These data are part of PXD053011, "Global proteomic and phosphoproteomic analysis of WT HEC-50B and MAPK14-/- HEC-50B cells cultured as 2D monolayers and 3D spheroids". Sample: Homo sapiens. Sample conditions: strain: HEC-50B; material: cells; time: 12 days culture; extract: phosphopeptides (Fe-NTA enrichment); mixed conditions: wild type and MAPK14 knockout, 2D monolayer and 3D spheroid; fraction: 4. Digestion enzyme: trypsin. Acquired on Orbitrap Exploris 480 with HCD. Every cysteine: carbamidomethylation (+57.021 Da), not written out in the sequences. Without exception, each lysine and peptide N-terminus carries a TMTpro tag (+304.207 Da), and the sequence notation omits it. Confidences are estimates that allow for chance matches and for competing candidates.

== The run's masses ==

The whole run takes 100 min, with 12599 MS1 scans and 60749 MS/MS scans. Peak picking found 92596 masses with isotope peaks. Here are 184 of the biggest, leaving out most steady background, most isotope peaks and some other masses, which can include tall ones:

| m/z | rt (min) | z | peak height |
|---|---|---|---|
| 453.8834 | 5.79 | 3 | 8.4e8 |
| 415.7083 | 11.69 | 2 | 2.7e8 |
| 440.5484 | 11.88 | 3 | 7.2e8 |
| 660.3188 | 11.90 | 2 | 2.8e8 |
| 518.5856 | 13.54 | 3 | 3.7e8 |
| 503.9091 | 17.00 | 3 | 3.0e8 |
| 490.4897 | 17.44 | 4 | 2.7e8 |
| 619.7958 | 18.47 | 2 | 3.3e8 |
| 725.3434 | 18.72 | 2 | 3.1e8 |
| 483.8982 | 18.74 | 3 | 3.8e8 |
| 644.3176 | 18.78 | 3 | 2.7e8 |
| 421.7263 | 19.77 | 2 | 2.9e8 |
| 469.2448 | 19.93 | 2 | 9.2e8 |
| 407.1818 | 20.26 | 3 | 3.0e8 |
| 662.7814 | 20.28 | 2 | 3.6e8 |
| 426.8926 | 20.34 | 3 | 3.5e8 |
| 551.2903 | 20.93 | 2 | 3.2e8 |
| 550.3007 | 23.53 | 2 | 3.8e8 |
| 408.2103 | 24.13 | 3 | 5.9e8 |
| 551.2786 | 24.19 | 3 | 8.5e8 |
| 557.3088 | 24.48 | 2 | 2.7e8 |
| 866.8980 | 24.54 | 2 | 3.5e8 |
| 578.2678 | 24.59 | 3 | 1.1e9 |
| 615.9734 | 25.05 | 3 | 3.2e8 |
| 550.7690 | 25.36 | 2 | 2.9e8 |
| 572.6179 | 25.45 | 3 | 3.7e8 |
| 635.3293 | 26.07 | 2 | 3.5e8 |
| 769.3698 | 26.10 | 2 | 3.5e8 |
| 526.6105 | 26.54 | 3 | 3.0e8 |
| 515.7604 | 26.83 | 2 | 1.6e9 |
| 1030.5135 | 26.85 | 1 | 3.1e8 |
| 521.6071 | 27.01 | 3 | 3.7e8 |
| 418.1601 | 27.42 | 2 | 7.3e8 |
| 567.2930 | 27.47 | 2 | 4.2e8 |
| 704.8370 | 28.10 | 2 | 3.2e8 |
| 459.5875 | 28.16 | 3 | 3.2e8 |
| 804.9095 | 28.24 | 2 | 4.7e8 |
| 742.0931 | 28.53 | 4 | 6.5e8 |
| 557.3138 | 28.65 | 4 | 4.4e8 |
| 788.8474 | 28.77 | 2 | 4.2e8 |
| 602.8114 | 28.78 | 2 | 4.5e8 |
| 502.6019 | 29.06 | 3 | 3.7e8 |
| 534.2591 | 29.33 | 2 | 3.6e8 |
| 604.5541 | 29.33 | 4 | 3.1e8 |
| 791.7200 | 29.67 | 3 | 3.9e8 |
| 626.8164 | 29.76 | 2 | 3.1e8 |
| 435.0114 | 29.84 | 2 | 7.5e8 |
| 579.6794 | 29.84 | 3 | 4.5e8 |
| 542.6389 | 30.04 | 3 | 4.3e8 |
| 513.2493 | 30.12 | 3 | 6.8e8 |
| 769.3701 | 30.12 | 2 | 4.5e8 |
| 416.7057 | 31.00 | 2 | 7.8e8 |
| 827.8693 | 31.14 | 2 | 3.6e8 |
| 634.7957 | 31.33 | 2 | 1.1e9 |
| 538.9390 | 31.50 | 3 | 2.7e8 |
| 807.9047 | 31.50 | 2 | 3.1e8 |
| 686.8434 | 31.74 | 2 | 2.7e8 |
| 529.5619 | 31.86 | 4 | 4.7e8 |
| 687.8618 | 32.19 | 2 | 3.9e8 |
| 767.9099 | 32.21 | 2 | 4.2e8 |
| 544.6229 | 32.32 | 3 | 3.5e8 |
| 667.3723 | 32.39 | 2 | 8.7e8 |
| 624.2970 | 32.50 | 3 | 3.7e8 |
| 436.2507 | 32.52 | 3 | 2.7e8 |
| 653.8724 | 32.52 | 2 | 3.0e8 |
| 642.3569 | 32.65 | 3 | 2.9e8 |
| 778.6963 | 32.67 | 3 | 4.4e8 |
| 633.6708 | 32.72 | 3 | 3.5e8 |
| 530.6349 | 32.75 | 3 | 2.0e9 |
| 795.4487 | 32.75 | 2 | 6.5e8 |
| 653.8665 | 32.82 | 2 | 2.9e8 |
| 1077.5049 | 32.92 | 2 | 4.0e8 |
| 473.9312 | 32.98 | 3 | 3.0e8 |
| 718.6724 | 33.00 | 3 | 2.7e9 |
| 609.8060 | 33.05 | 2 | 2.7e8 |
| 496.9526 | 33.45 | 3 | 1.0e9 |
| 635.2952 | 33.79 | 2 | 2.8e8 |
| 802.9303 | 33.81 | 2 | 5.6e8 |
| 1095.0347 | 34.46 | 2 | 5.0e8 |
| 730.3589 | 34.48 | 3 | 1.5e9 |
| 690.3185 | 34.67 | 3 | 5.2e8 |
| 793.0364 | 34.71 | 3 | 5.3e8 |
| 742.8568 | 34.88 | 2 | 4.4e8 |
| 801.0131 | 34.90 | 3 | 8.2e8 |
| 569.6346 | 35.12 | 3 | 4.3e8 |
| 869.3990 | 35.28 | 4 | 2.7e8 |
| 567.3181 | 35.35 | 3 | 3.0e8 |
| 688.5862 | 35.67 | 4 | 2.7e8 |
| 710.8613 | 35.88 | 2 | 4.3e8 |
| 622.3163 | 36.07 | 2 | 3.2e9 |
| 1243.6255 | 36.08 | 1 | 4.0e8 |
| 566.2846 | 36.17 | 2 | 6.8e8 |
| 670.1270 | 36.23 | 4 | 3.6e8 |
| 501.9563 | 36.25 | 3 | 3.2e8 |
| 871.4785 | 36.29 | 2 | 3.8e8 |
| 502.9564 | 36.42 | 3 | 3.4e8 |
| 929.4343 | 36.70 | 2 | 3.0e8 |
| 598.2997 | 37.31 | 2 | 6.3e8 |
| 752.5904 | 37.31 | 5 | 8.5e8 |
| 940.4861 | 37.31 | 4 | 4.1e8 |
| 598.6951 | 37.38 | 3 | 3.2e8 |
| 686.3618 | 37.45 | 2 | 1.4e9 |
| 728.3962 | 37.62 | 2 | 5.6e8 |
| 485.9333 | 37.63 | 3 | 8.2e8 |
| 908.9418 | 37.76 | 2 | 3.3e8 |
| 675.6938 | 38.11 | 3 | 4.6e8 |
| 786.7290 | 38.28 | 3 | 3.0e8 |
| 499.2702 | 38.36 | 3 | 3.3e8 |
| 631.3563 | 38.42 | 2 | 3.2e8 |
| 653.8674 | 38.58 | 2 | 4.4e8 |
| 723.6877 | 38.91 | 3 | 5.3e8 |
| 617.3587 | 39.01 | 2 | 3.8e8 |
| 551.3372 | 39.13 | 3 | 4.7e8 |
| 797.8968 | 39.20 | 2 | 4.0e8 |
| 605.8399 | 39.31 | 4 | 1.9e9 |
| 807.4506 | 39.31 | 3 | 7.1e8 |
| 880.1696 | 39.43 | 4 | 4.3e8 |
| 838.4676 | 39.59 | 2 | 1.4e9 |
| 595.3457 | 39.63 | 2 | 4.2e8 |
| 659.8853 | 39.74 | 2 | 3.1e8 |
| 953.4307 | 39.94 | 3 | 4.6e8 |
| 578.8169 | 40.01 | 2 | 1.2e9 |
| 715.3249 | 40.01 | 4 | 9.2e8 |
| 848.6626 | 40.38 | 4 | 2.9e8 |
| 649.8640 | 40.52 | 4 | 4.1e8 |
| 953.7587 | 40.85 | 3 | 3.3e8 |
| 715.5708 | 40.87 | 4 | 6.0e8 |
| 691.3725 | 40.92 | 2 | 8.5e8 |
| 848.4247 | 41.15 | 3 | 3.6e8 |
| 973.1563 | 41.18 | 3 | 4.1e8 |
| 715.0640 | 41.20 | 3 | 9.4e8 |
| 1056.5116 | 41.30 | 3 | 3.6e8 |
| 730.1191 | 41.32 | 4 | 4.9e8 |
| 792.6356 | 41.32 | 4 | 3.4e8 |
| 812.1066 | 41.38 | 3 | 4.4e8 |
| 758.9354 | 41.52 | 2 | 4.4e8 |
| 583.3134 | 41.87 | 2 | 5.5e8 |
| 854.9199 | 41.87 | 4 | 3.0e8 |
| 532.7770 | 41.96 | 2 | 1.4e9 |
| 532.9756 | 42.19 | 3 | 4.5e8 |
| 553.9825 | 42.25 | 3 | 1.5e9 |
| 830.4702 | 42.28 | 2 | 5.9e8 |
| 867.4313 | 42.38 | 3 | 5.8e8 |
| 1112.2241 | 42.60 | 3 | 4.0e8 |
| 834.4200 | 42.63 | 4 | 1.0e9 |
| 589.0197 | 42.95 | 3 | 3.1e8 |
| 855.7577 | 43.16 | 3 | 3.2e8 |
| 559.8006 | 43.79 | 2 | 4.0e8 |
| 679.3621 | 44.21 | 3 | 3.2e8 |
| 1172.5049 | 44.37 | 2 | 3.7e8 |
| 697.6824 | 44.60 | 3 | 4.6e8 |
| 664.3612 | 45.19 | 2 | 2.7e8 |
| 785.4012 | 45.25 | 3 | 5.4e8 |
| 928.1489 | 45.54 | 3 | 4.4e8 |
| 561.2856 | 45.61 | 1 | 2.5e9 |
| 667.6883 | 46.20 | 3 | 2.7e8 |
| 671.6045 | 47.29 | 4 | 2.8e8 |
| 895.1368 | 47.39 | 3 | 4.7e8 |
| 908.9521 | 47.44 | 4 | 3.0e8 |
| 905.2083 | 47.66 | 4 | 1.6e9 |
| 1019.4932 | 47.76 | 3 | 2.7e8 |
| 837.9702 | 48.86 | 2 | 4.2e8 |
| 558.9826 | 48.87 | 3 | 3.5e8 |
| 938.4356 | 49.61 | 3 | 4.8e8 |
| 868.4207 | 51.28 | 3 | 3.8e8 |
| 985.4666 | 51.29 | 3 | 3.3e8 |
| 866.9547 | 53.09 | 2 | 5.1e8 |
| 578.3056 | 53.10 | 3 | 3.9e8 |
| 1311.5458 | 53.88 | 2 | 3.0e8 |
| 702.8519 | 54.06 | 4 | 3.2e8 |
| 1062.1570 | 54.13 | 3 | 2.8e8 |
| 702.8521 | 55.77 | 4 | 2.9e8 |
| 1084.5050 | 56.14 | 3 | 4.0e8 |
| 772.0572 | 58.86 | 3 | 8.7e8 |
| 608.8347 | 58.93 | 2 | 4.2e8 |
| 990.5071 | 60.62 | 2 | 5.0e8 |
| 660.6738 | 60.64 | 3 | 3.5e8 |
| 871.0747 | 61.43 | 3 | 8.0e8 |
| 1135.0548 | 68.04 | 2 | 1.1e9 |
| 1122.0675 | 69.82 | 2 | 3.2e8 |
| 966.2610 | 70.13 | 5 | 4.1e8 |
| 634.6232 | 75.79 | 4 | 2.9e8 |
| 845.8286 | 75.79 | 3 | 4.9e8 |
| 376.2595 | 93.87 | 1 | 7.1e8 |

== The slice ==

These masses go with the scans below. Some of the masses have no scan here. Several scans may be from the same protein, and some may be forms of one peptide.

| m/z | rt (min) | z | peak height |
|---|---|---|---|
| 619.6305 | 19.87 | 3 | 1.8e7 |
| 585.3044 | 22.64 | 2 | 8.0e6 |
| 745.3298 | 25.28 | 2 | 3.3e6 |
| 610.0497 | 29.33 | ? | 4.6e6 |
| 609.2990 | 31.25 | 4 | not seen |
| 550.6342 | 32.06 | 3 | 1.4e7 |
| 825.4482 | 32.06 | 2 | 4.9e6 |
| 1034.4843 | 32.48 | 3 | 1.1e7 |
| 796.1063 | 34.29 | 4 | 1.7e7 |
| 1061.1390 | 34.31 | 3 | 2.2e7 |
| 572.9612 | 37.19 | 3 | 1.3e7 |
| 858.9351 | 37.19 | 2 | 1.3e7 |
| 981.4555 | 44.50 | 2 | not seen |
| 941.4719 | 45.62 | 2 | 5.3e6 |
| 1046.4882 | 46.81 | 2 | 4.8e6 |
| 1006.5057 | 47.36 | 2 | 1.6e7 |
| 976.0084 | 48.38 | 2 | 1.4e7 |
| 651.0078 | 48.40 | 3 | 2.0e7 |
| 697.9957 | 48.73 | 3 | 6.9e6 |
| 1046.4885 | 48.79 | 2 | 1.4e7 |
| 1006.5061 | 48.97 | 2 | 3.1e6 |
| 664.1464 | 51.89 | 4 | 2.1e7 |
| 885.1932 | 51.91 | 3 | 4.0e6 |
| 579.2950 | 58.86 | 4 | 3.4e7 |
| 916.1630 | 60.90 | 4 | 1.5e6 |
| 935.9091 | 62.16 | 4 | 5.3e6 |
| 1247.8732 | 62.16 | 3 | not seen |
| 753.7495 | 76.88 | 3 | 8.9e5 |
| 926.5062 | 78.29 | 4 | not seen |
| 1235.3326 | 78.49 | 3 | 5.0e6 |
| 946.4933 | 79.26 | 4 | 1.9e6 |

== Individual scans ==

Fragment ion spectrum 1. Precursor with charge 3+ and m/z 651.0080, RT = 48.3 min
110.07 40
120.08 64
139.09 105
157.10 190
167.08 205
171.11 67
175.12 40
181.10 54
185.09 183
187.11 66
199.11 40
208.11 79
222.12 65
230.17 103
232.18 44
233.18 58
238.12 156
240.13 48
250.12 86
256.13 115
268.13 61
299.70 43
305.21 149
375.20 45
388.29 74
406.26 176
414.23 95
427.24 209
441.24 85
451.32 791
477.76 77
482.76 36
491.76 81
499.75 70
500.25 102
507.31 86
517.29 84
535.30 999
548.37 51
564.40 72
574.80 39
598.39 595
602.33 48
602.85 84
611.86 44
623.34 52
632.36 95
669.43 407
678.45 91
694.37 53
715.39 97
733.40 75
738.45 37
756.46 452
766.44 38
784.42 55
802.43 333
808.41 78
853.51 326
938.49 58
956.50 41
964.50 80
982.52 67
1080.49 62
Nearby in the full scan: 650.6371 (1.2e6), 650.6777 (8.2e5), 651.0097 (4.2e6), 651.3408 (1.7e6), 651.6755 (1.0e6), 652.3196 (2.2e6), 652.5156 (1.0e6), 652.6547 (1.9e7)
Interpretation: TEPTS(ph)PTPSAFK (firm)
From: Proline and serine-rich protein 1 (PROSER1, Q86XN7)
Fragment assignments:
mz,ion
535.30,b2
451.32,y1
598.39,y2
756.46,y4
669.43,y3
802.43,b5-H3PO4
853.51,y5
167.08,internal PS-H2O
157.10,internal PS-CO
185.09,internal PS
406.26,b1
238.12,internal PSA-H2O
305.21,cleaved tag
256.13,internal PSA
715.39,b4-H2O
632.36,b3
507.31,a2
517.29,b2-H2O
733.40,b4
171.11,internal PT-CO
120.08,F immonium
1080.49,b7-H2O
181.10,internal PT-H2O
299.70,y2²⁺
199.11,internal PT
738.45,y4-H2O

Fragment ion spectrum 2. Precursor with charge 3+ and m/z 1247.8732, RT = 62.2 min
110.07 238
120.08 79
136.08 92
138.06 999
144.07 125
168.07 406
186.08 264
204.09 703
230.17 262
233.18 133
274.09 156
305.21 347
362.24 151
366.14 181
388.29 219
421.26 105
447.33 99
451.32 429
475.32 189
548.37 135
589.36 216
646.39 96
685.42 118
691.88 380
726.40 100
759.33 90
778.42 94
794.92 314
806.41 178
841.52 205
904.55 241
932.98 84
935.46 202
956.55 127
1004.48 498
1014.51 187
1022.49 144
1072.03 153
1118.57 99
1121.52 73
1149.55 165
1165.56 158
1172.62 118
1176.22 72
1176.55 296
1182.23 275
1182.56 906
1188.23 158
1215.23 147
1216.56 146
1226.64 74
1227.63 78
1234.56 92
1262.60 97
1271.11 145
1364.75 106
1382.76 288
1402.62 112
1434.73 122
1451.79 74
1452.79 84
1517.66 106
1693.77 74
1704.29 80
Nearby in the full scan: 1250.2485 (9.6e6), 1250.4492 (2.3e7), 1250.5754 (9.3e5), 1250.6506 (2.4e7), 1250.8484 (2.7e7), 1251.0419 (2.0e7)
Interpretation: GLNGCES(ph)PDADDYFEHS(ph)PLSEDRFSK selected as M+1 (firm)
From: Isoform MEFA of Myocyte-specific enhancer factor 2A (MEF2A, Q02078-2)
Fragment assignments:
mz,ion
1004.48,b7-H3PO4
451.32,y1
691.88,y9²⁺
305.21,cleaved tag
794.92,y11-H3PO4²⁺
1382.76,y9
110.07,H immonium
589.36,b3
841.52,y4
935.46,b6
475.32,b2
1014.51,y14-H3PO4²⁺
806.41,b5
1072.03,y15-H3PO4²⁺
362.24,b1
1216.56,b9-H3PO4
1271.11,y19-H3PO4²⁺
956.55,y5
685.42,y3
1172.62,y7
1402.62,b11-H3PO4
1517.66,b12-H3PO4
1364.75,y9-H2O
421.26,y4²⁺
726.40,y10-H3PO4²⁺
447.33,a2
646.39,b4
778.42,a5
136.08,Y immonium
932.98,y13-H3PO4²⁺
1452.79,y10-H3PO4 13C
120.08,F immonium
1451.79,y10-H3PO4

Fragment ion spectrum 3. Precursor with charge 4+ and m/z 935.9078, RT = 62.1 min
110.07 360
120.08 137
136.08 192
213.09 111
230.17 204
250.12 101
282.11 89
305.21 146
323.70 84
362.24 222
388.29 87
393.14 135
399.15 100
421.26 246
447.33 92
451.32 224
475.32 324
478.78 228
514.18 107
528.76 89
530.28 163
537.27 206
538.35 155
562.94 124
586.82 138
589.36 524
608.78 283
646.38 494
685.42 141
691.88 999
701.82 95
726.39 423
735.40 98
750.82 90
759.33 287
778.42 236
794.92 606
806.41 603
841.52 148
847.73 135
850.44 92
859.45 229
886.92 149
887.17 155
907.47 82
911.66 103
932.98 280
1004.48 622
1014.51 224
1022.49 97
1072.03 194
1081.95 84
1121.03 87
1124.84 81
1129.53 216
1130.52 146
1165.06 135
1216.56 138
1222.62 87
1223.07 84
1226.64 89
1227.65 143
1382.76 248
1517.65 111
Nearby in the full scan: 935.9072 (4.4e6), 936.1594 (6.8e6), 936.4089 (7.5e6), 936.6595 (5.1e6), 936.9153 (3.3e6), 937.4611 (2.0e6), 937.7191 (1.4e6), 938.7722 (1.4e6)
Interpretation: GLNGCES(ph)PDADDYFEHS(ph)PLSEDRFSK (firm)
From: Isoform MEFA of Myocyte-specific enhancer factor 2A (MEF2A, Q02078-2)
Fragment assignments:
mz,ion
691.88,y9²⁺
1004.48,b7-H3PO4
794.92,y11-H3PO4²⁺
806.41,b5
589.36,b3
646.38,b4
726.39,y10-H3PO4²⁺
110.07,H immonium
475.32,b2
932.98,y13-H3PO4²⁺
1382.76,y9
421.26,y4²⁺
778.42,a5
859.45,y12-H3PO4²⁺
478.78,y5²⁺
1014.51,y14-H3PO4²⁺
451.32,y1
362.24,b1
1129.53,y16-H3PO4²⁺
1072.03,y15-H3PO4²⁺
136.08,Y immonium
538.35,y2
841.52,y4
305.21,cleaved tag
685.42,y3
1216.56,b9-H3PO4
586.82,y7²⁺
120.08,F immonium
1165.06,y17-H3PO4²⁺
562.94,y11³⁺
1517.65,b12-H3PO4
213.09,internal PD
514.18,internal PDADD
399.15,internal PDAD
447.33,a2

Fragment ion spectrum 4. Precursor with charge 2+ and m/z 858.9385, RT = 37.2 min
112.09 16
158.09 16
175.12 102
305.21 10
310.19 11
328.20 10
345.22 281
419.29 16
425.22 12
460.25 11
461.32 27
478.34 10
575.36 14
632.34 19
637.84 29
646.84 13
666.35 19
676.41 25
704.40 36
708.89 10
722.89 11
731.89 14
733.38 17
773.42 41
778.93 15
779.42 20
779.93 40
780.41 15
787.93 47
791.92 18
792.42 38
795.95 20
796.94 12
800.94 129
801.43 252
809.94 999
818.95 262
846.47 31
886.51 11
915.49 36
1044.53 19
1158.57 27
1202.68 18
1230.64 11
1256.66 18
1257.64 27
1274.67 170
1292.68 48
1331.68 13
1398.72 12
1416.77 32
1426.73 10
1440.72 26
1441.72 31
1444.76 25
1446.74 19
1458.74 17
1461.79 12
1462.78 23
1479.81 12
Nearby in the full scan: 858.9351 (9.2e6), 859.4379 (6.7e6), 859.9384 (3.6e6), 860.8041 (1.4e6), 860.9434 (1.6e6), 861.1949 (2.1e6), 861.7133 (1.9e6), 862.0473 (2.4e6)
Interpretation: RNES(ph)LTATDGLR (good)
From: SH3 and PX domain-containing protein 2A (SH3PXD2A, Q5TCZ1)
Fragment assignments:
mz,ion
809.94,parent-H3PO4²⁺
345.22,y3
1274.67,b9-H3PO4
175.12,y1
773.42,b4-H3PO4
704.40,b3
915.49,y9-H3PO4
846.47,y8
637.84,b9-H3PO4²⁺
461.32,b1
1158.57,y11-H3PO4
676.41,a3
1044.53,y10-H3PO4
632.34,y6
666.35,b10-H3PO4²⁺
733.38,y7
158.09,y1-NH3
112.09,R-NH3 immonium
575.36,b2
1331.68,b10-H3PO4
722.89,b11-H3PO4²⁺
460.25,y4
886.51,b5-H3PO4
305.21,cleaved tag
328.20,y3-NH3

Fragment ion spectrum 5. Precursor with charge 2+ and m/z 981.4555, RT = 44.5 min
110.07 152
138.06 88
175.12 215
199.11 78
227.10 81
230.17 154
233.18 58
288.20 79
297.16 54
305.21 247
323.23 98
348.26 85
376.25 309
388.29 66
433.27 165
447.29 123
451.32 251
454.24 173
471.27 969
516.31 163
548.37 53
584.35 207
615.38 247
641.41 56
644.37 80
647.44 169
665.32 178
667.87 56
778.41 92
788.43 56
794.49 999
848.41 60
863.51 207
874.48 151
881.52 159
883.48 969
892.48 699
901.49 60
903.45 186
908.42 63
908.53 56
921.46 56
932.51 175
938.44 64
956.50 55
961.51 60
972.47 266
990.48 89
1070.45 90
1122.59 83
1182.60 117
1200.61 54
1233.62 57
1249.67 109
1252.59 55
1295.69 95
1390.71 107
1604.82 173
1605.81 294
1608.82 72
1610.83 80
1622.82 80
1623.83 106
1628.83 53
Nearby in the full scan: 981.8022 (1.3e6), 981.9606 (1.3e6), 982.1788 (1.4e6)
Interpretation: AAS(ph)QGSDS(ph)PLLPAQR (firm)
From: SH3 and PX domain-containing protein 2A (SH3PXD2A, Q5TCZ1)
Fragment assignments:
mz,ion
794.49,y7
471.27,y4
376.25,b1
305.21,cleaved tag
175.12,y1
863.51,y8-H3PO4
584.35,y5
903.45,b7-H3PO4
454.24,y4-NH3
516.31,b3-H3PO4
447.29,b2
1070.45,b8-H3PO4
348.26,a1
1122.59,y11-H3PO4
644.37,b4-H3PO4
788.43,b6-H3PO4
297.16,internal PAQ

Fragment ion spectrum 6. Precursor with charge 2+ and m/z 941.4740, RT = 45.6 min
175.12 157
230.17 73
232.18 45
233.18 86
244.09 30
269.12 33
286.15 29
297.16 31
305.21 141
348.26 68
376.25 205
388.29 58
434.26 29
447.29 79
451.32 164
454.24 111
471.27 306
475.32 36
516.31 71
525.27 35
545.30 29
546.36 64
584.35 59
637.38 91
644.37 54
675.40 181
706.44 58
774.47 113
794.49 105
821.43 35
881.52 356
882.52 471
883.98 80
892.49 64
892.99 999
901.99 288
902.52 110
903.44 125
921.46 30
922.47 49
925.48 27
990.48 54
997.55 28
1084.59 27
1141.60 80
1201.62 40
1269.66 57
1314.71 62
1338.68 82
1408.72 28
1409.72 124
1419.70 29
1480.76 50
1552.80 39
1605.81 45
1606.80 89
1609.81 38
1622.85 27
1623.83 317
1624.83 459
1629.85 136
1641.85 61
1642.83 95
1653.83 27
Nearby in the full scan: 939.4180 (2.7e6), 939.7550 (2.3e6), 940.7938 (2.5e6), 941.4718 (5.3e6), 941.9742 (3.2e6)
Relative to scan 5, this peptide measures about 79.96 Da lighter. The peaks in common include that scan's b1, b2, y1, y4, y5 and y7.
Interpretation: AAS(ph)QGSDSPLLPAQR (fair); AASQGS(ph)DSPLLPAQR (speculative)
From: SH3 and PX domain-containing protein 2A (SH3PXD2A, Q5TCZ1)
Fragment assignments (first sequence):
mz,ion
881.52,y8
471.27,y4
376.25,b1
175.12,y1
305.21,cleaved tag
903.44,b7-H3PO4
454.24,y4-NH3
794.49,y7
447.29,b2
516.31,b3-H3PO4
348.26,a1
892.49,parent-H3PO4²⁺
584.35,y5
644.37,b4-H3PO4
990.48,b8-H3PO4
297.16,internal PAQ
286.15,y2-NH3
1408.72,y14-H3PO4

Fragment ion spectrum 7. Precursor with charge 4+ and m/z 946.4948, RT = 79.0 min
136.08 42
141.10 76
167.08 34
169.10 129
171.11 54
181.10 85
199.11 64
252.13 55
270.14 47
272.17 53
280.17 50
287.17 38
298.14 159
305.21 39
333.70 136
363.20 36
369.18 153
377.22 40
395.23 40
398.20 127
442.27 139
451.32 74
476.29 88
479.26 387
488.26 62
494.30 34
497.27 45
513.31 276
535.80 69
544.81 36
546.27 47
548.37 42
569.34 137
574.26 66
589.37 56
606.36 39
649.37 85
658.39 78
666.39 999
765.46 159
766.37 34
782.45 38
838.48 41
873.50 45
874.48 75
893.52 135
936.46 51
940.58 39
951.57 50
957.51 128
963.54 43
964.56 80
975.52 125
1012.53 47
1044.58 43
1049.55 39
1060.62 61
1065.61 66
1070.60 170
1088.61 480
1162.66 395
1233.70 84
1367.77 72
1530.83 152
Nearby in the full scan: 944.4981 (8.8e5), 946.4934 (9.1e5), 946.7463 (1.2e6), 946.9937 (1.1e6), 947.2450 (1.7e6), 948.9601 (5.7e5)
Interpretation: HAPTYTIPLS(ph)PVLS(ph)PTLPAEAPTAQVPPSLPR (fair); HAPTYTIPLS(ph)PVLSPT(ph)LPAEAPTAQVPPSLPR (speculative)
From: mRNA-decapping enzyme 1A (DCP1A, Q9NPI6)
Fragment assignments (first sequence):
mz,ion
666.39,y6
1088.61,b7
1162.66,y11
479.26,b6-H2O²⁺
513.31,b2
1070.60,b7-H2O
298.14,internal PAE
765.46,y7
369.18,internal PAEA
1530.83,y15
442.27,b1
569.34,y5
333.70,y6²⁺
893.52,y8
169.10,internal AP
957.51,b6-H2O
398.20,internal PTAQ
975.52,b6
649.37,y6-NH3
181.10,internal PT-H2O
1233.70,y12
964.56,y9
141.10,internal AP-CO
874.48,b5
1367.77,b10-H3PO4
535.80,b7-H2O²⁺
1065.61,y10
574.26,internal PLS(ph)PV
199.11,internal PT
488.26,b6²⁺
1060.62,a7
252.13,internal APT-H2O
171.11,internal PT-CO
272.17,y2
270.14,internal APT
497.27,internal PTAQV
136.08,Y immonium
395.23,internal PPSL
305.21,cleaved tag
782.45,b12-H3PO4²⁺
544.81,b7²⁺

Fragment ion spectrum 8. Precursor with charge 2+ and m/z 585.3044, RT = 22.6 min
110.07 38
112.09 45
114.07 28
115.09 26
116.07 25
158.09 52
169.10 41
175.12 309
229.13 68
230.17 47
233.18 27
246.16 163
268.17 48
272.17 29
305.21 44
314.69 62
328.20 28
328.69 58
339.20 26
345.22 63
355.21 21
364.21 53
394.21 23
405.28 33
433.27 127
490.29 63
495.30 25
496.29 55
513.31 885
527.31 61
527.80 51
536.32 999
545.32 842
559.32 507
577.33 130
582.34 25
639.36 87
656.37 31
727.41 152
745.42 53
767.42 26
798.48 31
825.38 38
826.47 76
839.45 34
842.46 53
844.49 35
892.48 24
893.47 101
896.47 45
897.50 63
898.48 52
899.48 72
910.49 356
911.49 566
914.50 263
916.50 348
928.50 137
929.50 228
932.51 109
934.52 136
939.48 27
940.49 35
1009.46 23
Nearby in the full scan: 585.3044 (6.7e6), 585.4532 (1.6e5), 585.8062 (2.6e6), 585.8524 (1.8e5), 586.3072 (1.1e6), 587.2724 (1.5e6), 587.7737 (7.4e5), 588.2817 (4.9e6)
Interpretation: QGS(ph)PAVAR (firm)
From: SH3 and PX domain-containing protein 2A (SH3PXD2A, Q5TCZ1)
Fragment assignments:
mz,ion
536.32,parent-H3PO4²⁺
513.31,y5
559.32,b3-H3PO4
175.12,y1
246.16,y2
727.41,b5-H3PO4
433.27,b1
639.36,y7-H3PO4
826.47,b6-H3PO4
229.13,y2-NH3
490.29,b2
345.22,y3
496.29,y5-NH3
158.09,y1-NH3
268.17,internal PAV
112.09,R-NH3 immonium
305.21,cleaved tag
169.10,internal PA
825.38,b5
405.28,a1
656.37,b4-H3PO4
328.20,y3-NH3
339.20,internal PAVA
582.34,y6-H3PO4

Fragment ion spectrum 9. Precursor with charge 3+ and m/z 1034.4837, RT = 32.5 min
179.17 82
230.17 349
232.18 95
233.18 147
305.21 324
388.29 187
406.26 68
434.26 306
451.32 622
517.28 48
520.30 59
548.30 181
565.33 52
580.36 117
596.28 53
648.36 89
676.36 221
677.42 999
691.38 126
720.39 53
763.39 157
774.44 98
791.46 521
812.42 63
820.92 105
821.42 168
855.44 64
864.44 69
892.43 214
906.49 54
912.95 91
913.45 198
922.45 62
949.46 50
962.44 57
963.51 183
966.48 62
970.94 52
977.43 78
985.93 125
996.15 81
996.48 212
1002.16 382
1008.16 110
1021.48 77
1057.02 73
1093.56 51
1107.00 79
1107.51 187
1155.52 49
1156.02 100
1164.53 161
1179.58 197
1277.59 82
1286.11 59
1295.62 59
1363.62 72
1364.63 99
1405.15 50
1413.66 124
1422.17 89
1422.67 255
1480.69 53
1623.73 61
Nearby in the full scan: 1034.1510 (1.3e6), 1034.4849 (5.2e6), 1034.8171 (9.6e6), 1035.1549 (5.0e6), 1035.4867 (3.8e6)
Interpretation: ENQSEGKGSDS(ph)DSEGDNPEK (good); ENQSEGKGS(ph)DSDSEGDNPEK (speculative)
From: Vacuolar protein sorting-associated protein 4A (VPS4A, Q9UN37)
Fragment assignments (first sequence):
mz,ion
677.42,y3
451.32,y1
791.46,y4
305.21,cleaved tag
434.26,b1
676.36,b3
892.43,b5
913.45,b12-H3PO4²⁺ 13C
1179.58,y8
1107.51,b16-H3PO4²⁺ 13C
963.51,y6
548.30,b2
821.42,b10²⁺ 13C
763.39,b4
691.38,b7²⁺
580.36,y2
820.92,b10²⁺
1364.63,y10-H3PO4 13C
774.44,y4-NH3
912.95,b12-H3PO4²⁺
648.36,a3
1107.00,b16-H3PO4²⁺
1363.62,y10-H3PO4
864.44,a5
406.26,a1
855.44,b11-H3PO4²⁺
812.42,b10-NH3²⁺
520.30,a2
906.49,y5
949.46,b6

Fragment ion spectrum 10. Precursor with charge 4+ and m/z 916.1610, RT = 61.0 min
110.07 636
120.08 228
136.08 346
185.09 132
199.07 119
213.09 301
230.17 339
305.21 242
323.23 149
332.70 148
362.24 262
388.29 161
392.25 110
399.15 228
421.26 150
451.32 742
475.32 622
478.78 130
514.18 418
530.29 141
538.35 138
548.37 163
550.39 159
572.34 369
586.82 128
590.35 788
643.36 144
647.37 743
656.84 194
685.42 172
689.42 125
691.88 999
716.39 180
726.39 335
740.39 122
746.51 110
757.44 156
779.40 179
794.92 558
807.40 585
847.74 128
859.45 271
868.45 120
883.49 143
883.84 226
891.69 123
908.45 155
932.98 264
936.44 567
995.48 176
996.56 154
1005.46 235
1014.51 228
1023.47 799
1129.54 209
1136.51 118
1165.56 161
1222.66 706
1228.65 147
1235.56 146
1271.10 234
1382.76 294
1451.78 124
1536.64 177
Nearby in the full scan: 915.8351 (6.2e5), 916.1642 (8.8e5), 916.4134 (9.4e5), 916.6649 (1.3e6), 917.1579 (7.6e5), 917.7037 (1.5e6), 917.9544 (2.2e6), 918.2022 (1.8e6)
Relative to scan 3, the neutral mass is about 78.99 Da lighter. Shared peaks include scan 3's y1, y2, y3, y4²⁺, y5²⁺, y7²⁺, y9 and y9²⁺.
Interpretation: GLN(deam)GCESPDADDY(ph)FEHSPLSEDRFSK (good)
From: Isoform MEFA of Myocyte-specific enhancer factor 2A (MEF2A, Q02078-2)
Fragment assignments:
mz,ion
691.88,y9²⁺
1023.47,b7
590.35,b3
647.37,b4
451.32,y1
110.07,H immonium
475.32,b2
807.40,b5
936.44,b6
794.92,y11-H2O²⁺
514.18,internal PDADD
572.34,b3-H2O
136.08,Y immonium
726.39,y10-H2O²⁺
213.09,internal PD
1382.76,y9
859.45,y12-H2O²⁺
932.98,y13-H2O²⁺
362.24,b1
305.21,cleaved tag
1005.46,b7-H2O
399.15,internal PDAD
120.08,F immonium
779.40,a5
1536.64,b12
995.48,a7
685.42,y3
908.45,a6
421.26,y4²⁺
1235.56,b9
643.36,y8²⁺
538.35,y2
185.09,internal SP
478.78,y5²⁺
586.82,y7²⁺
1451.78,y10-H2O
868.45,y12²⁺

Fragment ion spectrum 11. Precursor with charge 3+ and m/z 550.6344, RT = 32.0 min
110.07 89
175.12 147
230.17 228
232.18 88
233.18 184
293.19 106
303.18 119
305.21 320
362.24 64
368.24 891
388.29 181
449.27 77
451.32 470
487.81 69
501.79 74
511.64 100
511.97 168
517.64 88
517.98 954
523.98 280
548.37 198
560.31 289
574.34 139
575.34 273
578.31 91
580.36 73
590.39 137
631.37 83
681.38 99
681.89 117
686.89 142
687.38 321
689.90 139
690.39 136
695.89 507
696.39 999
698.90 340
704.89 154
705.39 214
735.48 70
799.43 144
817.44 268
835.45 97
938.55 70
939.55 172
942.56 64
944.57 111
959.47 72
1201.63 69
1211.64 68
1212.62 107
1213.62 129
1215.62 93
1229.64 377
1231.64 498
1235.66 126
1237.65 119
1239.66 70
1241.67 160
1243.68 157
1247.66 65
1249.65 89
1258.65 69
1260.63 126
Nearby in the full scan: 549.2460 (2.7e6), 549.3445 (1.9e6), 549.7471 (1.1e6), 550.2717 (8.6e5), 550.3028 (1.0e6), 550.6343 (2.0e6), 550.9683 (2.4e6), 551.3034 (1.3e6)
Interpretation: GSS(ph)LADQRK (good)
From: Target of Myb1 membrane trafficking protein (TOM1, O60784)
Fragment assignments:
mz,ion
517.98,parent-H3PO4³⁺
368.24,y3²⁺
451.32,y1
305.21,cleaved tag
817.44,b6-H3PO4
590.39,y2-NH3
631.37,b4-H3PO4
449.27,b2
735.48,y3
1201.63,y7
362.24,b1

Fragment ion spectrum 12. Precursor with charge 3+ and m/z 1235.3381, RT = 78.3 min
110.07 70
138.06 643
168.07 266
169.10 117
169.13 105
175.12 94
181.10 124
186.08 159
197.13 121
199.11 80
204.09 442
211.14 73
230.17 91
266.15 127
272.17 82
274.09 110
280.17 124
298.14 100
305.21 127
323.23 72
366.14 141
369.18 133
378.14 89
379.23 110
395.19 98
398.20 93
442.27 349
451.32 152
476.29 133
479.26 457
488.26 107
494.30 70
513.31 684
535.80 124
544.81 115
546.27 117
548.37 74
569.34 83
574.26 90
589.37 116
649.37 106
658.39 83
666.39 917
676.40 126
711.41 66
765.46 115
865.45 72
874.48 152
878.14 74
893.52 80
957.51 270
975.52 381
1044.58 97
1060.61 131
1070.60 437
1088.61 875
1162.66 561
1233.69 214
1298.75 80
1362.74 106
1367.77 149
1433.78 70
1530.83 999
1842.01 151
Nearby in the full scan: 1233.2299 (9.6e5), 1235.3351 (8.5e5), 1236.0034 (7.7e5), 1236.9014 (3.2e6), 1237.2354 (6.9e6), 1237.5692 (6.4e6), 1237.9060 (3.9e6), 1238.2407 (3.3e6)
Interpretation: HAPTYTIPLS(ph)PVLSPTLPAEAPTAQVPPSLPR selected as M+1 (fair); HAPTYTIPLSPVLS(ph)PTLPAEAPTAQVPPSLPR selected as M+1 (speculative)
From: mRNA-decapping enzyme 1A (DCP1A, Q9NPI6)
Fragment assignments (first sequence):
mz,ion
1530.83,y15
666.39,y6
1088.61,b7
513.31,b2
1162.66,y11
479.26,b6-H2O²⁺
1070.60,b7-H2O
975.52,b6
442.27,b1
957.51,b6-H2O
1233.69,y12
1842.01,y18
1367.77,b10-H3PO4
369.18,internal PAEA
1060.61,a7
305.21,cleaved tag
535.80,b7-H2O²⁺
181.10,internal PT-H2O
197.13,internal PV
169.10,internal AP
544.81,b7²⁺
765.46,y7
488.26,b6²⁺
649.37,y6-NH3
1362.74,y13
169.13,internal PV-CO
298.14,internal PAE
175.12,y1
398.20,internal PTAQ
574.26,internal PLS(ph)PV
378.14,internal PLS(ph)
569.34,y5
272.17,y2
893.52,y8
199.11,internal PT
1298.75,b9
211.14,internal IP
1433.78,y14
110.07,H immonium
494.30,internal PVLSP
711.41,b4

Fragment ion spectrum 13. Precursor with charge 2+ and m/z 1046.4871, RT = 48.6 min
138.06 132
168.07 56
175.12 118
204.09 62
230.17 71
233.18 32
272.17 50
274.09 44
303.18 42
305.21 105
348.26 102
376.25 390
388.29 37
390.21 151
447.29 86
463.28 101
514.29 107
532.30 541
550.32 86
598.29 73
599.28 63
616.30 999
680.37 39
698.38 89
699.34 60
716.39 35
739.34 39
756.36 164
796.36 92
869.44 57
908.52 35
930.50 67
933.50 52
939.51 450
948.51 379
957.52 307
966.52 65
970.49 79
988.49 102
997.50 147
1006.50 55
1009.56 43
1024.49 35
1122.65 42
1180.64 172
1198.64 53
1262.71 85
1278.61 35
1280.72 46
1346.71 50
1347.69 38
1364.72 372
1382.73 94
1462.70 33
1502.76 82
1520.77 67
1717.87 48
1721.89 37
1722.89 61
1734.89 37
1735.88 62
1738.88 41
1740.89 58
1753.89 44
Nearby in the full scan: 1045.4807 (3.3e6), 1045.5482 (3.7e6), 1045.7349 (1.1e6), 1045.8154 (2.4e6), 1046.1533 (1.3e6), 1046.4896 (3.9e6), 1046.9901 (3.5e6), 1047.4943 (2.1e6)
Interpretation: ASS(ph)PSPLTIGT(ph)PESQR (firm)
From: mRNA-decapping enzyme 1A (DCP1A, Q9NPI6)
Fragment assignments:
mz,ion
616.30,y5
532.30,b3-H3PO4
376.25,b1
1364.72,y13-H3PO4
1180.64,y11-H3PO4
756.36,y7-H3PO4
390.21,y3
997.50,parent-H3PO4²⁺
175.12,y1
305.21,cleaved tag
348.26,a1
463.28,b2
796.36,b5-H2O
970.49,y9-H3PO4
598.29,y5-H2O
599.28,y5-NH3
699.34,y6-H3PO4
869.44,y8-H3PO4
303.18,y2
1278.61,y11
716.39,b5-H3PO4
1462.70,y13

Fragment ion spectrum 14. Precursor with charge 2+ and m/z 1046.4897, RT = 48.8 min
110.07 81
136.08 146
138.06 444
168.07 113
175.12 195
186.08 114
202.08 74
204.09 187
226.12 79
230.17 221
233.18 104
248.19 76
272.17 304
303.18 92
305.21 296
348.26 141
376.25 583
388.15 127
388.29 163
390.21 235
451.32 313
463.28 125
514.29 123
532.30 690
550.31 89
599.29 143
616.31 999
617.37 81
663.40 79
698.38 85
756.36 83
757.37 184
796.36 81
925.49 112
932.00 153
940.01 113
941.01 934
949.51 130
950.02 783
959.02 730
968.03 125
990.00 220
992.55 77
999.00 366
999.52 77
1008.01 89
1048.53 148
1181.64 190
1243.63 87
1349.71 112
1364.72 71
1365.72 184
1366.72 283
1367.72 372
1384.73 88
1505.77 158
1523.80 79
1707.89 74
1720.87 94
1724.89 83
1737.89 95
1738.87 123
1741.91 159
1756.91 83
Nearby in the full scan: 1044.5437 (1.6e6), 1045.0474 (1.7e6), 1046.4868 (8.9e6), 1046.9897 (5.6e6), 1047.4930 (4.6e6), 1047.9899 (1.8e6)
Interpretation: ASS(ph)PS(ph)PLTIGTPESQR (tentative); ASS(ph)PSPLTIGT(ph)PESQR (tentative)
From: mRNA-decapping enzyme 1A (DCP1A, Q9NPI6)
Fragment assignments (first sequence):
mz,ion
616.31,y5
532.30,b3-H3PO4
376.25,b1
305.21,cleaved tag
390.21,y3
175.12,y1
348.26,a1
463.28,b2
303.18,y2
756.36,y7-H2O
796.36,b5-H3PO4
1364.72,y13-H3PO4

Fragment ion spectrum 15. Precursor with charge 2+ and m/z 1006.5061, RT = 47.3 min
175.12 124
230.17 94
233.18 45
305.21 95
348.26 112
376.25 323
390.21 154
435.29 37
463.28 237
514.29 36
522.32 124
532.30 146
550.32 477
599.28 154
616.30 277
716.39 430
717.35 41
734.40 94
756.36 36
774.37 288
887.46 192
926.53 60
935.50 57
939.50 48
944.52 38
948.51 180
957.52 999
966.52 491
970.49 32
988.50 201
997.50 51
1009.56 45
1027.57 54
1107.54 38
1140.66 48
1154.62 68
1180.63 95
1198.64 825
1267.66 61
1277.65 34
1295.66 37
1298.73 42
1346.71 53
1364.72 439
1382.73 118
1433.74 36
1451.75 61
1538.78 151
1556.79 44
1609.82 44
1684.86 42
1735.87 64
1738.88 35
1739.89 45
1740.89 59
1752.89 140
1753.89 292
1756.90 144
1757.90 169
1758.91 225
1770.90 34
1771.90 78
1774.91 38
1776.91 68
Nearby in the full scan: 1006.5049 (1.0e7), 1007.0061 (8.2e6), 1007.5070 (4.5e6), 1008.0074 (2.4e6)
Relative to scan 13, this peptide measures about 79.96 Da lighter. The peaks in common include that scan's b1, b2, y1, y3 and y5. Shifted by that mass: that scan's y11 to 1198.64.
Interpretation: ASSPS(ph)PLTIGTPESQR (firm)
From: mRNA-decapping enzyme 1A (DCP1A, Q9NPI6)
Fragment assignments:
mz,ion
957.52,parent-H3PO4²⁺
1198.64,y11
550.32,b3
1364.72,y13-H3PO4
716.39,b5-H3PO4
376.25,b1
774.37,y7
616.30,y5
463.28,b2
988.50,y9
887.46,y8
599.28,y5-NH3
390.21,y3
1538.78,y15-H3PO4
532.30,b3-H2O
175.12,y1
522.32,a3
348.26,a1
1180.63,y11-H2O
305.21,cleaved tag
1267.66,y12-H3PO4
1451.75,y14-H3PO4
926.53,b7-H3PO4
1027.57,b8-H3PO4
997.50,parent-H2O²⁺
1140.66,b9-H3PO4
1298.73,b11-H3PO4
717.35,y6
1107.54,b8-H2O
1295.66,b10
435.29,a2
756.36,y7-H2O
1277.65,b10-H2O
970.49,y9-H2O

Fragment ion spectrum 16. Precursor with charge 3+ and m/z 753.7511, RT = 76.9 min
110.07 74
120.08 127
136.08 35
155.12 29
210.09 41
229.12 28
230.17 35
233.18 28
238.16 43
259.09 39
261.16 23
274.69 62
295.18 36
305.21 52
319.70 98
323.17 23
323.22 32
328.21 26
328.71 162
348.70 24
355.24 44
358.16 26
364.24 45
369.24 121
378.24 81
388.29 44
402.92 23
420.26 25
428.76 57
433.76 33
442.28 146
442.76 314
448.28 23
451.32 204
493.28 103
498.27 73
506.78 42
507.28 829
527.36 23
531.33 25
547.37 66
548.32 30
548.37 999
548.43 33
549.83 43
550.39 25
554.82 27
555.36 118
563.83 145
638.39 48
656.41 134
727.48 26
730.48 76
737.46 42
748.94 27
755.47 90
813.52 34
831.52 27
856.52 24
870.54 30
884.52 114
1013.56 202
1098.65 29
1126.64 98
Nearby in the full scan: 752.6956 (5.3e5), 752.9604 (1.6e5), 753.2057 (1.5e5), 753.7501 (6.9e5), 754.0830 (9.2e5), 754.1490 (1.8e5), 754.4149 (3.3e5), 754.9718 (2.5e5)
Interpretation: HLTVEELFGTS(ph)LPK (good); HLTVEELFGT(ph)SLPK (speculative)
From: mRNA-decapping enzyme 1A (DCP1A, Q9NPI6)
Fragment assignments (first sequence):
mz,ion
548.37,y2
507.28,b6²⁺
442.76,b5²⁺
451.32,y1
1013.56,b6
328.71,b3²⁺
442.28,b1
563.83,b7²⁺
656.41,b3
120.08,F immonium
369.24,b4-H2O²⁺
555.36,b2
884.52,b5
1126.64,b7
319.70,b3-H2O²⁺
755.47,b4
378.24,b4²⁺
730.48,y4-H3PO4
110.07,H immonium
498.27,b6-H2O²⁺
274.69,y2²⁺
305.21,cleaved tag
638.39,b3-H2O
737.46,b4-H2O
259.09,internal EE
433.76,b5-H2O²⁺
1098.65,a7
229.12,internal VE
554.82,b7-H2O²⁺
831.52,y5-H3PO4
727.48,a4
358.16,internal VEE
856.52,a5
527.36,a2
261.16,internal LF

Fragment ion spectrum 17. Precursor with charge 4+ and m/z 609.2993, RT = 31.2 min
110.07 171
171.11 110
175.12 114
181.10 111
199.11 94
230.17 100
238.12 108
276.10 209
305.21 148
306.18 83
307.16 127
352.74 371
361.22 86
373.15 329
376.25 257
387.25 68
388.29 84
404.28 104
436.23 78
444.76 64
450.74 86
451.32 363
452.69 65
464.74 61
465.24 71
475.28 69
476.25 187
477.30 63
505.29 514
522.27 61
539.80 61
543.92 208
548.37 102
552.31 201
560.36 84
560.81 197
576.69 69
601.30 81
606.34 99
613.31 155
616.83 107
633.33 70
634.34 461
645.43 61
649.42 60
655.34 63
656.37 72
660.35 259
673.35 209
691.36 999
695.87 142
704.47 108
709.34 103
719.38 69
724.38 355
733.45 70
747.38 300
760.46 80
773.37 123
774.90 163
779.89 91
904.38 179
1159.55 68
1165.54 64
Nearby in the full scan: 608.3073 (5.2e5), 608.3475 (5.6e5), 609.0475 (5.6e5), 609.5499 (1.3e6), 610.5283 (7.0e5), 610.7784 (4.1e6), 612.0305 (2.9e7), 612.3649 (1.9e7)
Interpretation: AEEGPTGASESQDS(ph)PRK (firm)
From: SH3 and PX domain-containing protein 2A (SH3PXD2A, Q5TCZ1)
Fragment assignments:
mz,ion
691.36,b4
505.29,b2
634.34,b3
352.74,y3²⁺
451.32,y1
724.38,y11-H3PO4²⁺
660.35,y9-H3PO4²⁺
376.25,b1
673.35,b4-H2O
552.31,y7-H3PO4²⁺
774.90,y12-H3PO4²⁺
305.21,cleaved tag
695.87,y10-H3PO4²⁺
773.37,y11²⁺
181.10,internal PT-H2O
171.11,internal PT-CO
704.47,y3
616.83,y8-H3PO4²⁺
709.34,y9²⁺
606.34,a3
199.11,internal PT
601.30,y7²⁺
387.25,y4-H3PO4²⁺
444.76,y5-H3PO4²⁺
477.30,a2

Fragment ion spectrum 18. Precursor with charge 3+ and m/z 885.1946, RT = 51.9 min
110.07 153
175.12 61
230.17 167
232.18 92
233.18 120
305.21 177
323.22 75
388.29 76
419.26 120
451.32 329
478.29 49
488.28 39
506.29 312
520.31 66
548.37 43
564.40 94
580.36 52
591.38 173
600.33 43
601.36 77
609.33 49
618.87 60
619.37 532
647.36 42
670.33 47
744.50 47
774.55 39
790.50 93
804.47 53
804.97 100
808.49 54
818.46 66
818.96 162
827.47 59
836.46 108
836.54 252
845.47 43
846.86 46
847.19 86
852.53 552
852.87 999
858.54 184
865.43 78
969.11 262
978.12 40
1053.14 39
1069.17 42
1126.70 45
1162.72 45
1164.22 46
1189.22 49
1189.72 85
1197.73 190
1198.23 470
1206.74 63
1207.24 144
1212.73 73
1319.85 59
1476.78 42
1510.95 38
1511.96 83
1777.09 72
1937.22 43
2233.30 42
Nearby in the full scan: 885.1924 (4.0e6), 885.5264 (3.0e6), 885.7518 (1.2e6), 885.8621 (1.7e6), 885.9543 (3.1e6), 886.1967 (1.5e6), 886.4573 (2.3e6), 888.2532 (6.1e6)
Interpretation: NSIPVS(ph)PVRPKPIEK (firm)
From: SH3 and PX domain-containing protein 2A (SH3PXD2A, Q5TCZ1)
Fragment assignments:
mz,ion
852.87,parent-H3PO4³⁺ 13C
852.53,parent-H3PO4³⁺
619.37,b3
451.32,y1
506.29,b2
969.11,y12-H3PO4²⁺
836.54,y9²⁺
305.21,cleaved tag
591.38,a3
419.26,b1
790.50,y4
601.36,b3-H2O
618.87,b9-H3PO4²⁺
1319.85,y6
580.36,y2
478.29,a2
1937.22,y12-H3PO4
1069.17,y14-H3PO4²⁺
1053.14,b14-H3PO4²⁺
488.28,b2-H2O

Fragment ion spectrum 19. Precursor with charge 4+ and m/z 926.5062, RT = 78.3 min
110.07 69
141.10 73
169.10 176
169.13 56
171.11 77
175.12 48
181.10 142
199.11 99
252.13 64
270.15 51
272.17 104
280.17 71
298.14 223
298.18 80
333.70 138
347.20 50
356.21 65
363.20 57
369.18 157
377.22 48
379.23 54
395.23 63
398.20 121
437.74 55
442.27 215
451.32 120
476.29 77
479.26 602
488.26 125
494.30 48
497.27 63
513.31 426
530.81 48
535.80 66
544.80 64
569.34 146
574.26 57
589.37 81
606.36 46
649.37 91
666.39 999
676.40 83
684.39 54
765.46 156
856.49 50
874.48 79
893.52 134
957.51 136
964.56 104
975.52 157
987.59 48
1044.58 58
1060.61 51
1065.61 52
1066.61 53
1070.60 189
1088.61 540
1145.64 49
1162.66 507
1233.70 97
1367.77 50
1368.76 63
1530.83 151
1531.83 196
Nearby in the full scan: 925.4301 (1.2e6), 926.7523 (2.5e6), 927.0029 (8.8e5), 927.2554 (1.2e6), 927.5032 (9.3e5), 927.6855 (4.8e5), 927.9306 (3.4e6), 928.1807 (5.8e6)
Interpretation: HAPTYTIPLS(ph)PVLSPTLPAEAPTAQVPPSLPR (good); HAPTYTIPLSPVLS(ph)PTLPAEAPTAQVPPSLPR (speculative)
From: mRNA-decapping enzyme 1A (DCP1A, Q9NPI6)
Fragment assignments (first sequence):
mz,ion
666.39,y6
479.26,b6-H2O²⁺
1088.61,b7
1162.66,y11
513.31,b2
298.14,internal PAE
442.27,b1
1531.83,y15 13C
1070.60,b7-H2O
169.10,internal AP
369.18,internal PAEA
975.52,b6
765.46,y7
1530.83,y15
569.34,y5
181.10,internal PT-H2O
333.70,y6²⁺
957.51,b6-H2O
893.52,y8
488.26,b6²⁺
398.20,internal PTAQ
272.17,y2
964.56,y9
199.11,internal PT
1233.70,y12
649.37,y6-NH3
298.18,internal LSP
874.48,b5
171.11,internal PT-CO
141.10,internal AP-CO
280.17,internal LSP-H2O
110.07,H immonium
535.80,b7-H2O²⁺
356.21,b4²⁺
252.13,internal APT-H2O
544.80,b7²⁺
1368.76,b10-H3PO4 13C
497.27,internal PTAQV
395.23,internal PPSL
574.26,internal PLS(ph)PV
437.74,b5²⁺
684.39,b10-H3PO4²⁺
1066.61,y10 13C
1065.61,y10
1060.61,a7
270.15,internal APT
1367.77,b10-H3PO4
347.20,b4-H2O²⁺
494.30,internal PVLSP
175.12,y1

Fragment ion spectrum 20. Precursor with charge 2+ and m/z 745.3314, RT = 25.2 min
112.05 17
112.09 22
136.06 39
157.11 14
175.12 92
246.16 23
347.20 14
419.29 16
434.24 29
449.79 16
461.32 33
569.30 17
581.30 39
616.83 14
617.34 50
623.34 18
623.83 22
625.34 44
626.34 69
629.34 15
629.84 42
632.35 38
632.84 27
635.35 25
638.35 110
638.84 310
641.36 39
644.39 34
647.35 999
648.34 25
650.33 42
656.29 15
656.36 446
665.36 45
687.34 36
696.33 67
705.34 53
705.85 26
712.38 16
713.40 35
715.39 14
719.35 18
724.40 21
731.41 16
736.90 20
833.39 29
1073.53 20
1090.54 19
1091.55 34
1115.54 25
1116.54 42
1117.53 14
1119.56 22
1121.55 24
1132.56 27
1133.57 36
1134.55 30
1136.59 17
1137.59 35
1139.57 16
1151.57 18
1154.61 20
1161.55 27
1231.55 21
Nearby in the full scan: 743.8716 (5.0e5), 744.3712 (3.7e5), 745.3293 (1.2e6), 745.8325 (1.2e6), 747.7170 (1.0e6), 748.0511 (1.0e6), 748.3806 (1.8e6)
Interpretation: RNS(ph)S(ph)FSTAR (good)
From: SH3 and PX domain-containing protein 2A (SH3PXD2A, Q5TCZ1)
Fragment assignments:
mz,ion
175.12,y1
650.33,y6-H3PO4
581.30,y5
644.39,b3-H3PO4
461.32,b1
434.24,y4
246.16,y2
112.09,R-NH3 immonium
157.11,y1-H2O
347.20,y3

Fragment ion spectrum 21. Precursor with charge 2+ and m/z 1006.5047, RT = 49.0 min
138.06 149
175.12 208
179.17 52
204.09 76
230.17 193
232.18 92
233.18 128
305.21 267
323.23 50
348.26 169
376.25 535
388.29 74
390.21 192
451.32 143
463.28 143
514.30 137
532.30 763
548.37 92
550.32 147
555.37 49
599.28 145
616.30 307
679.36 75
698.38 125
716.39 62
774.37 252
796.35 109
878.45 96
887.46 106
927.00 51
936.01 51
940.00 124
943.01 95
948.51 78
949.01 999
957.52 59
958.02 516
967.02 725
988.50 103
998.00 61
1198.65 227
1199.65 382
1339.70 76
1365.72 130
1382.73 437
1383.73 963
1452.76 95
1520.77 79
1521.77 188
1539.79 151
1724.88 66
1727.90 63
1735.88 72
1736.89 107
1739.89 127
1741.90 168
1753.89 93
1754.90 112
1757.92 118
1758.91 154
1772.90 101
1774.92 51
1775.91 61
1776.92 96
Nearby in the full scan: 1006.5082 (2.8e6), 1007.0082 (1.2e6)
Same precursor as scan 15, but 2 min later. A modification may sit on another residue here, which would move the fragments between the two sites. The peaks in common include scan 15's b2, y1, y3, y5, y7, y8, y9 and y11.
Interpretation: ASS(ph)PSPLTIGTPESQR (good); ASSPS(ph)PLTIGTPESQR (speculative)
From: mRNA-decapping enzyme 1A (DCP1A, Q9NPI6)
Fragment assignments (first sequence):
mz,ion
532.30,b3-H3PO4
376.25,b1
1382.73,y13
616.30,y5
305.21,cleaved tag
774.37,y7
1198.65,y11
175.12,y1
390.21,y3
348.26,a1
599.28,y5-NH3
463.28,b2
796.35,b5-H2O
887.46,y8
988.50,y9
716.39,b5-H3PO4
998.00,parent-NH3²⁺
957.52,parent-H3PO4²⁺

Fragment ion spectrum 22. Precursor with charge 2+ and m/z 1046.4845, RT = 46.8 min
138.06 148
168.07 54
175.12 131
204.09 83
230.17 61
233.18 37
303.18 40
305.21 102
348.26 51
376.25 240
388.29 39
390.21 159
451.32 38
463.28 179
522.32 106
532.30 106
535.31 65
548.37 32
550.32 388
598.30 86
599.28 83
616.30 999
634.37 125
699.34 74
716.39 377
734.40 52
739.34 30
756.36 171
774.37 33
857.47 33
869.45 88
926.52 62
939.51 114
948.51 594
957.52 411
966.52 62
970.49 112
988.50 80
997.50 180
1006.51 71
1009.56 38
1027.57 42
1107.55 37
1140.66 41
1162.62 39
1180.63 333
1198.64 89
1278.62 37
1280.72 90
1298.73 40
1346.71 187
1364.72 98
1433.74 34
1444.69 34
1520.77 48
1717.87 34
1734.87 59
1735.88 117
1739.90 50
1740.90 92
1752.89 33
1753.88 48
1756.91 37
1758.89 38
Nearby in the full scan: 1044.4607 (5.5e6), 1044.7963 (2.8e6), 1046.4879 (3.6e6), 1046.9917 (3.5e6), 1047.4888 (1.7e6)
Same precursor as scan 13, but 2 min earlier. A modification may sit on another residue here, which would move the fragments between the two sites. Shared peaks include scan 13's b1, b2, y1, y2, y3, y5 and y11.
Interpretation: ASSPS(ph)PLTIGT(ph)PESQR (good); ASS(ph)PSPLTIGT(ph)PESQR (speculative)
From: mRNA-decapping enzyme 1A (DCP1A, Q9NPI6)
Fragment assignments (first sequence):
mz,ion
616.30,y5
550.32,b3
716.39,b5-H3PO4
1180.63,y11-H3PO4
376.25,b1
997.50,parent-H3PO4²⁺
463.28,b2
756.36,y7-H3PO4
390.21,y3
175.12,y1
970.49,y9-H3PO4
532.30,b3-H2O
522.32,a3
305.21,cleaved tag
869.45,y8-H3PO4
598.30,y5-H2O
599.28,y5-NH3
699.34,y6-H3PO4
926.52,b7-H3PO4
348.26,a1
1027.57,b8-H3PO4
1140.66,b9-H3PO4
303.18,y2
1107.55,b8-H2O
1278.62,y11
1444.69,y13-H3PO4

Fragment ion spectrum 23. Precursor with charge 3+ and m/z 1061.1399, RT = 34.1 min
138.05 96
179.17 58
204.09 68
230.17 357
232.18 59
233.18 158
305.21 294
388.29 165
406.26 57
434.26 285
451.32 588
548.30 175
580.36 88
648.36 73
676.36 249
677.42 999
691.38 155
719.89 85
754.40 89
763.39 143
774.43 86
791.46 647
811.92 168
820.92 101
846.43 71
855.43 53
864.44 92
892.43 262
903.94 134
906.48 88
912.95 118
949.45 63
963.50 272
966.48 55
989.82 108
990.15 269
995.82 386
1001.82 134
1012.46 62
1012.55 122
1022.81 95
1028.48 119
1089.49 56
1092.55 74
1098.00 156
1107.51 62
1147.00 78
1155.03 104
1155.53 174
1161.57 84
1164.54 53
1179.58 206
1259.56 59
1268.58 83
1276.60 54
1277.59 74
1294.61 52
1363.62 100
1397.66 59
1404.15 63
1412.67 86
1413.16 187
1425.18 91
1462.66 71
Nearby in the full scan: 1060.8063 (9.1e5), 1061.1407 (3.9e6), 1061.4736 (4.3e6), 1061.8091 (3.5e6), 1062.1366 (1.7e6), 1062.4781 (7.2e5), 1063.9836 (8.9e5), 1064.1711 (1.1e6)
Relative to scan 9, the neutral mass is about 79.97 Da heavier. Recurring here: scan 9's b6, b7²⁺, y1, y2, y3, y4, y5 and y6.
Interpretation: ENQSEGKGS(ph)DSDS(ph)EGDNPEK (good); ENQSEGKGS(ph)DS(ph)DSEGDNPEK (speculative)
From: Vacuolar protein sorting-associated protein 4A (VPS4A, Q9UN37)
Fragment assignments (first sequence):
mz,ion
677.42,y3
791.46,y4
451.32,y1
305.21,cleaved tag
434.26,b1
963.50,y6
892.43,b5
676.36,b3
548.30,b2
811.92,b10-H3PO4²⁺
691.38,b7²⁺
763.39,b4
1028.48,parent-H3PO4³⁺
912.95,b12-H3PO4²⁺
1363.62,y10-H3PO4
864.44,a5
754.40,b9-H3PO4²⁺
580.36,y2
906.48,y5
774.43,y4-NH3
719.89,b8²⁺
1161.57,y8-H3PO4
1268.58,y18-H3PO4²⁺
1147.00,b16-H3PO4²⁺
1092.55,y7
1277.59,y9-H3PO4 13C
648.36,a3
949.45,b6
406.26,a1
1089.49,b15-H3PO4²⁺
1276.60,y9-H3PO4
855.43,b11-H3PO4²⁺

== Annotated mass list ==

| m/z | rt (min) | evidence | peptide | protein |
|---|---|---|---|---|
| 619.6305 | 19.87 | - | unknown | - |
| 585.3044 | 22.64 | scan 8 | QGS(ph)PAVAR | SH3PXD2A |
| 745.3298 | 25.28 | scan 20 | RNS(ph)S(ph)FSTAR | SH3PXD2A |
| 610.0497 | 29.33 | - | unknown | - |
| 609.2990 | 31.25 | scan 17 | AEEGPTGASESQDS(ph)PRK | SH3PXD2A |
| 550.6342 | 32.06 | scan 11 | GSS(ph)LADQRK | TOM1 |
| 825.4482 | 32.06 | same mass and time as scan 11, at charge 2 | GSS(ph)LADQRK | TOM1 |
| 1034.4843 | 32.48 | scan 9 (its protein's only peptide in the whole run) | ENQSEGKGSDS(ph)DSEGDNPEK (site uncertain) | VPS4A (rests on one peptide) |
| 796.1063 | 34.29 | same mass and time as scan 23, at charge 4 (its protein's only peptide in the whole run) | ENQSEGKGS(ph)DSDS(ph)EGDNPEK (site uncertain) | VPS4A (rests on one peptide) |
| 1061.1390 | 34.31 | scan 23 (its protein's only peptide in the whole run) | ENQSEGKGS(ph)DSDS(ph)EGDNPEK (site uncertain) | VPS4A (rests on one peptide) |
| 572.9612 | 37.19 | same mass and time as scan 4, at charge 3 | RNES(ph)LTATDGLR | SH3PXD2A |
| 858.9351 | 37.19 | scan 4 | RNES(ph)LTATDGLR | SH3PXD2A |
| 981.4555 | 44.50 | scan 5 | AAS(ph)QGSDS(ph)PLLPAQR | SH3PXD2A |
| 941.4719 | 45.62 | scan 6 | AAS(ph)QGSDSPLLPAQR (site uncertain) | SH3PXD2A |
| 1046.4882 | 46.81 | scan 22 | ASSPS(ph)PLTIGT(ph)PESQR (site uncertain) | DCP1A |
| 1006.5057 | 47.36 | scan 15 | ASSPS(ph)PLTIGTPESQR | DCP1A |
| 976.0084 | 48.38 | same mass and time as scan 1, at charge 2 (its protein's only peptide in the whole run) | TEPTS(ph)PTPSAFK | PROSER1 (rests on one peptide) |
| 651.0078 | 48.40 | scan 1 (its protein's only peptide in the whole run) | TEPTS(ph)PTPSAFK | PROSER1 (rests on one peptide) |
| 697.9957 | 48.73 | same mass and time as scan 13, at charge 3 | ASS(ph)PSPLTIGT(ph)PESQR | DCP1A |
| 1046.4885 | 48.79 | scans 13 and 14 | ASS(ph)PSPLTIGT(ph)PESQR | DCP1A |
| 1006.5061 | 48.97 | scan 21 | ASS(ph)PSPLTIGTPESQR (site uncertain) | DCP1A |
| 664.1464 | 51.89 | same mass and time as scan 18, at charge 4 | NSIPVS(ph)PVRPKPIEK | SH3PXD2A |
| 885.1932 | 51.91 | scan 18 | NSIPVS(ph)PVRPKPIEK | SH3PXD2A |
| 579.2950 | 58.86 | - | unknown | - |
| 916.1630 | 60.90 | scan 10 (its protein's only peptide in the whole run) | GLN(deam)GCESPDADDY(ph)FEHSPLSEDRFSK | MEF2A (rests on one peptide) |
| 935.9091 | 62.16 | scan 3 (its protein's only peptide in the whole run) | GLNGCES(ph)PDADDYFEHS(ph)PLSEDRFSK | MEF2A (rests on one peptide) |
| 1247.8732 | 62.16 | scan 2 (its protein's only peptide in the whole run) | GLNGCES(ph)PDADDYFEHS(ph)PLSEDRFSK selected as M+1 | MEF2A (rests on one peptide) |
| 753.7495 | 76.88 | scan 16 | HLTVEELFGTS(ph)LPK (site uncertain) | DCP1A |
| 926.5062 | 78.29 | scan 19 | HAPTYTIPLS(ph)PVLSPTLPAEAPTAQVPPSLPR (site uncertain) | DCP1A |
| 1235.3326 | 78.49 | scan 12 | HAPTYTIPLS(ph)PVLSPTLPAEAPTAQVPPSLPR selected as M+1 (site uncertain) | DCP1A |
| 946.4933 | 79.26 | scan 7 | HAPTYTIPLS(ph)PVLS(ph)PTLPAEAPTAQVPPSLPR (site uncertain) | DCP1A |

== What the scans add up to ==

- Scans 4, 5, 6, 8, 17, 18 and 20: 6 peptides of SH3 and PX domain-containing protein 2A (SH3PXD2A, Q5TCZ1). These scans cover residues 404-411, 534-550, 999-1010, 1014-1022 and 1036-1065 of its 1133 residues.
- Scans 7, 12, 13, 14, 15, 16, 19, 21 and 22: 3 peptides of mRNA-decapping enzyme 1A (DCP1A, Q9NPI6). These scans cover residues 216-229, 306-337 and 521-536 of its 582 residues.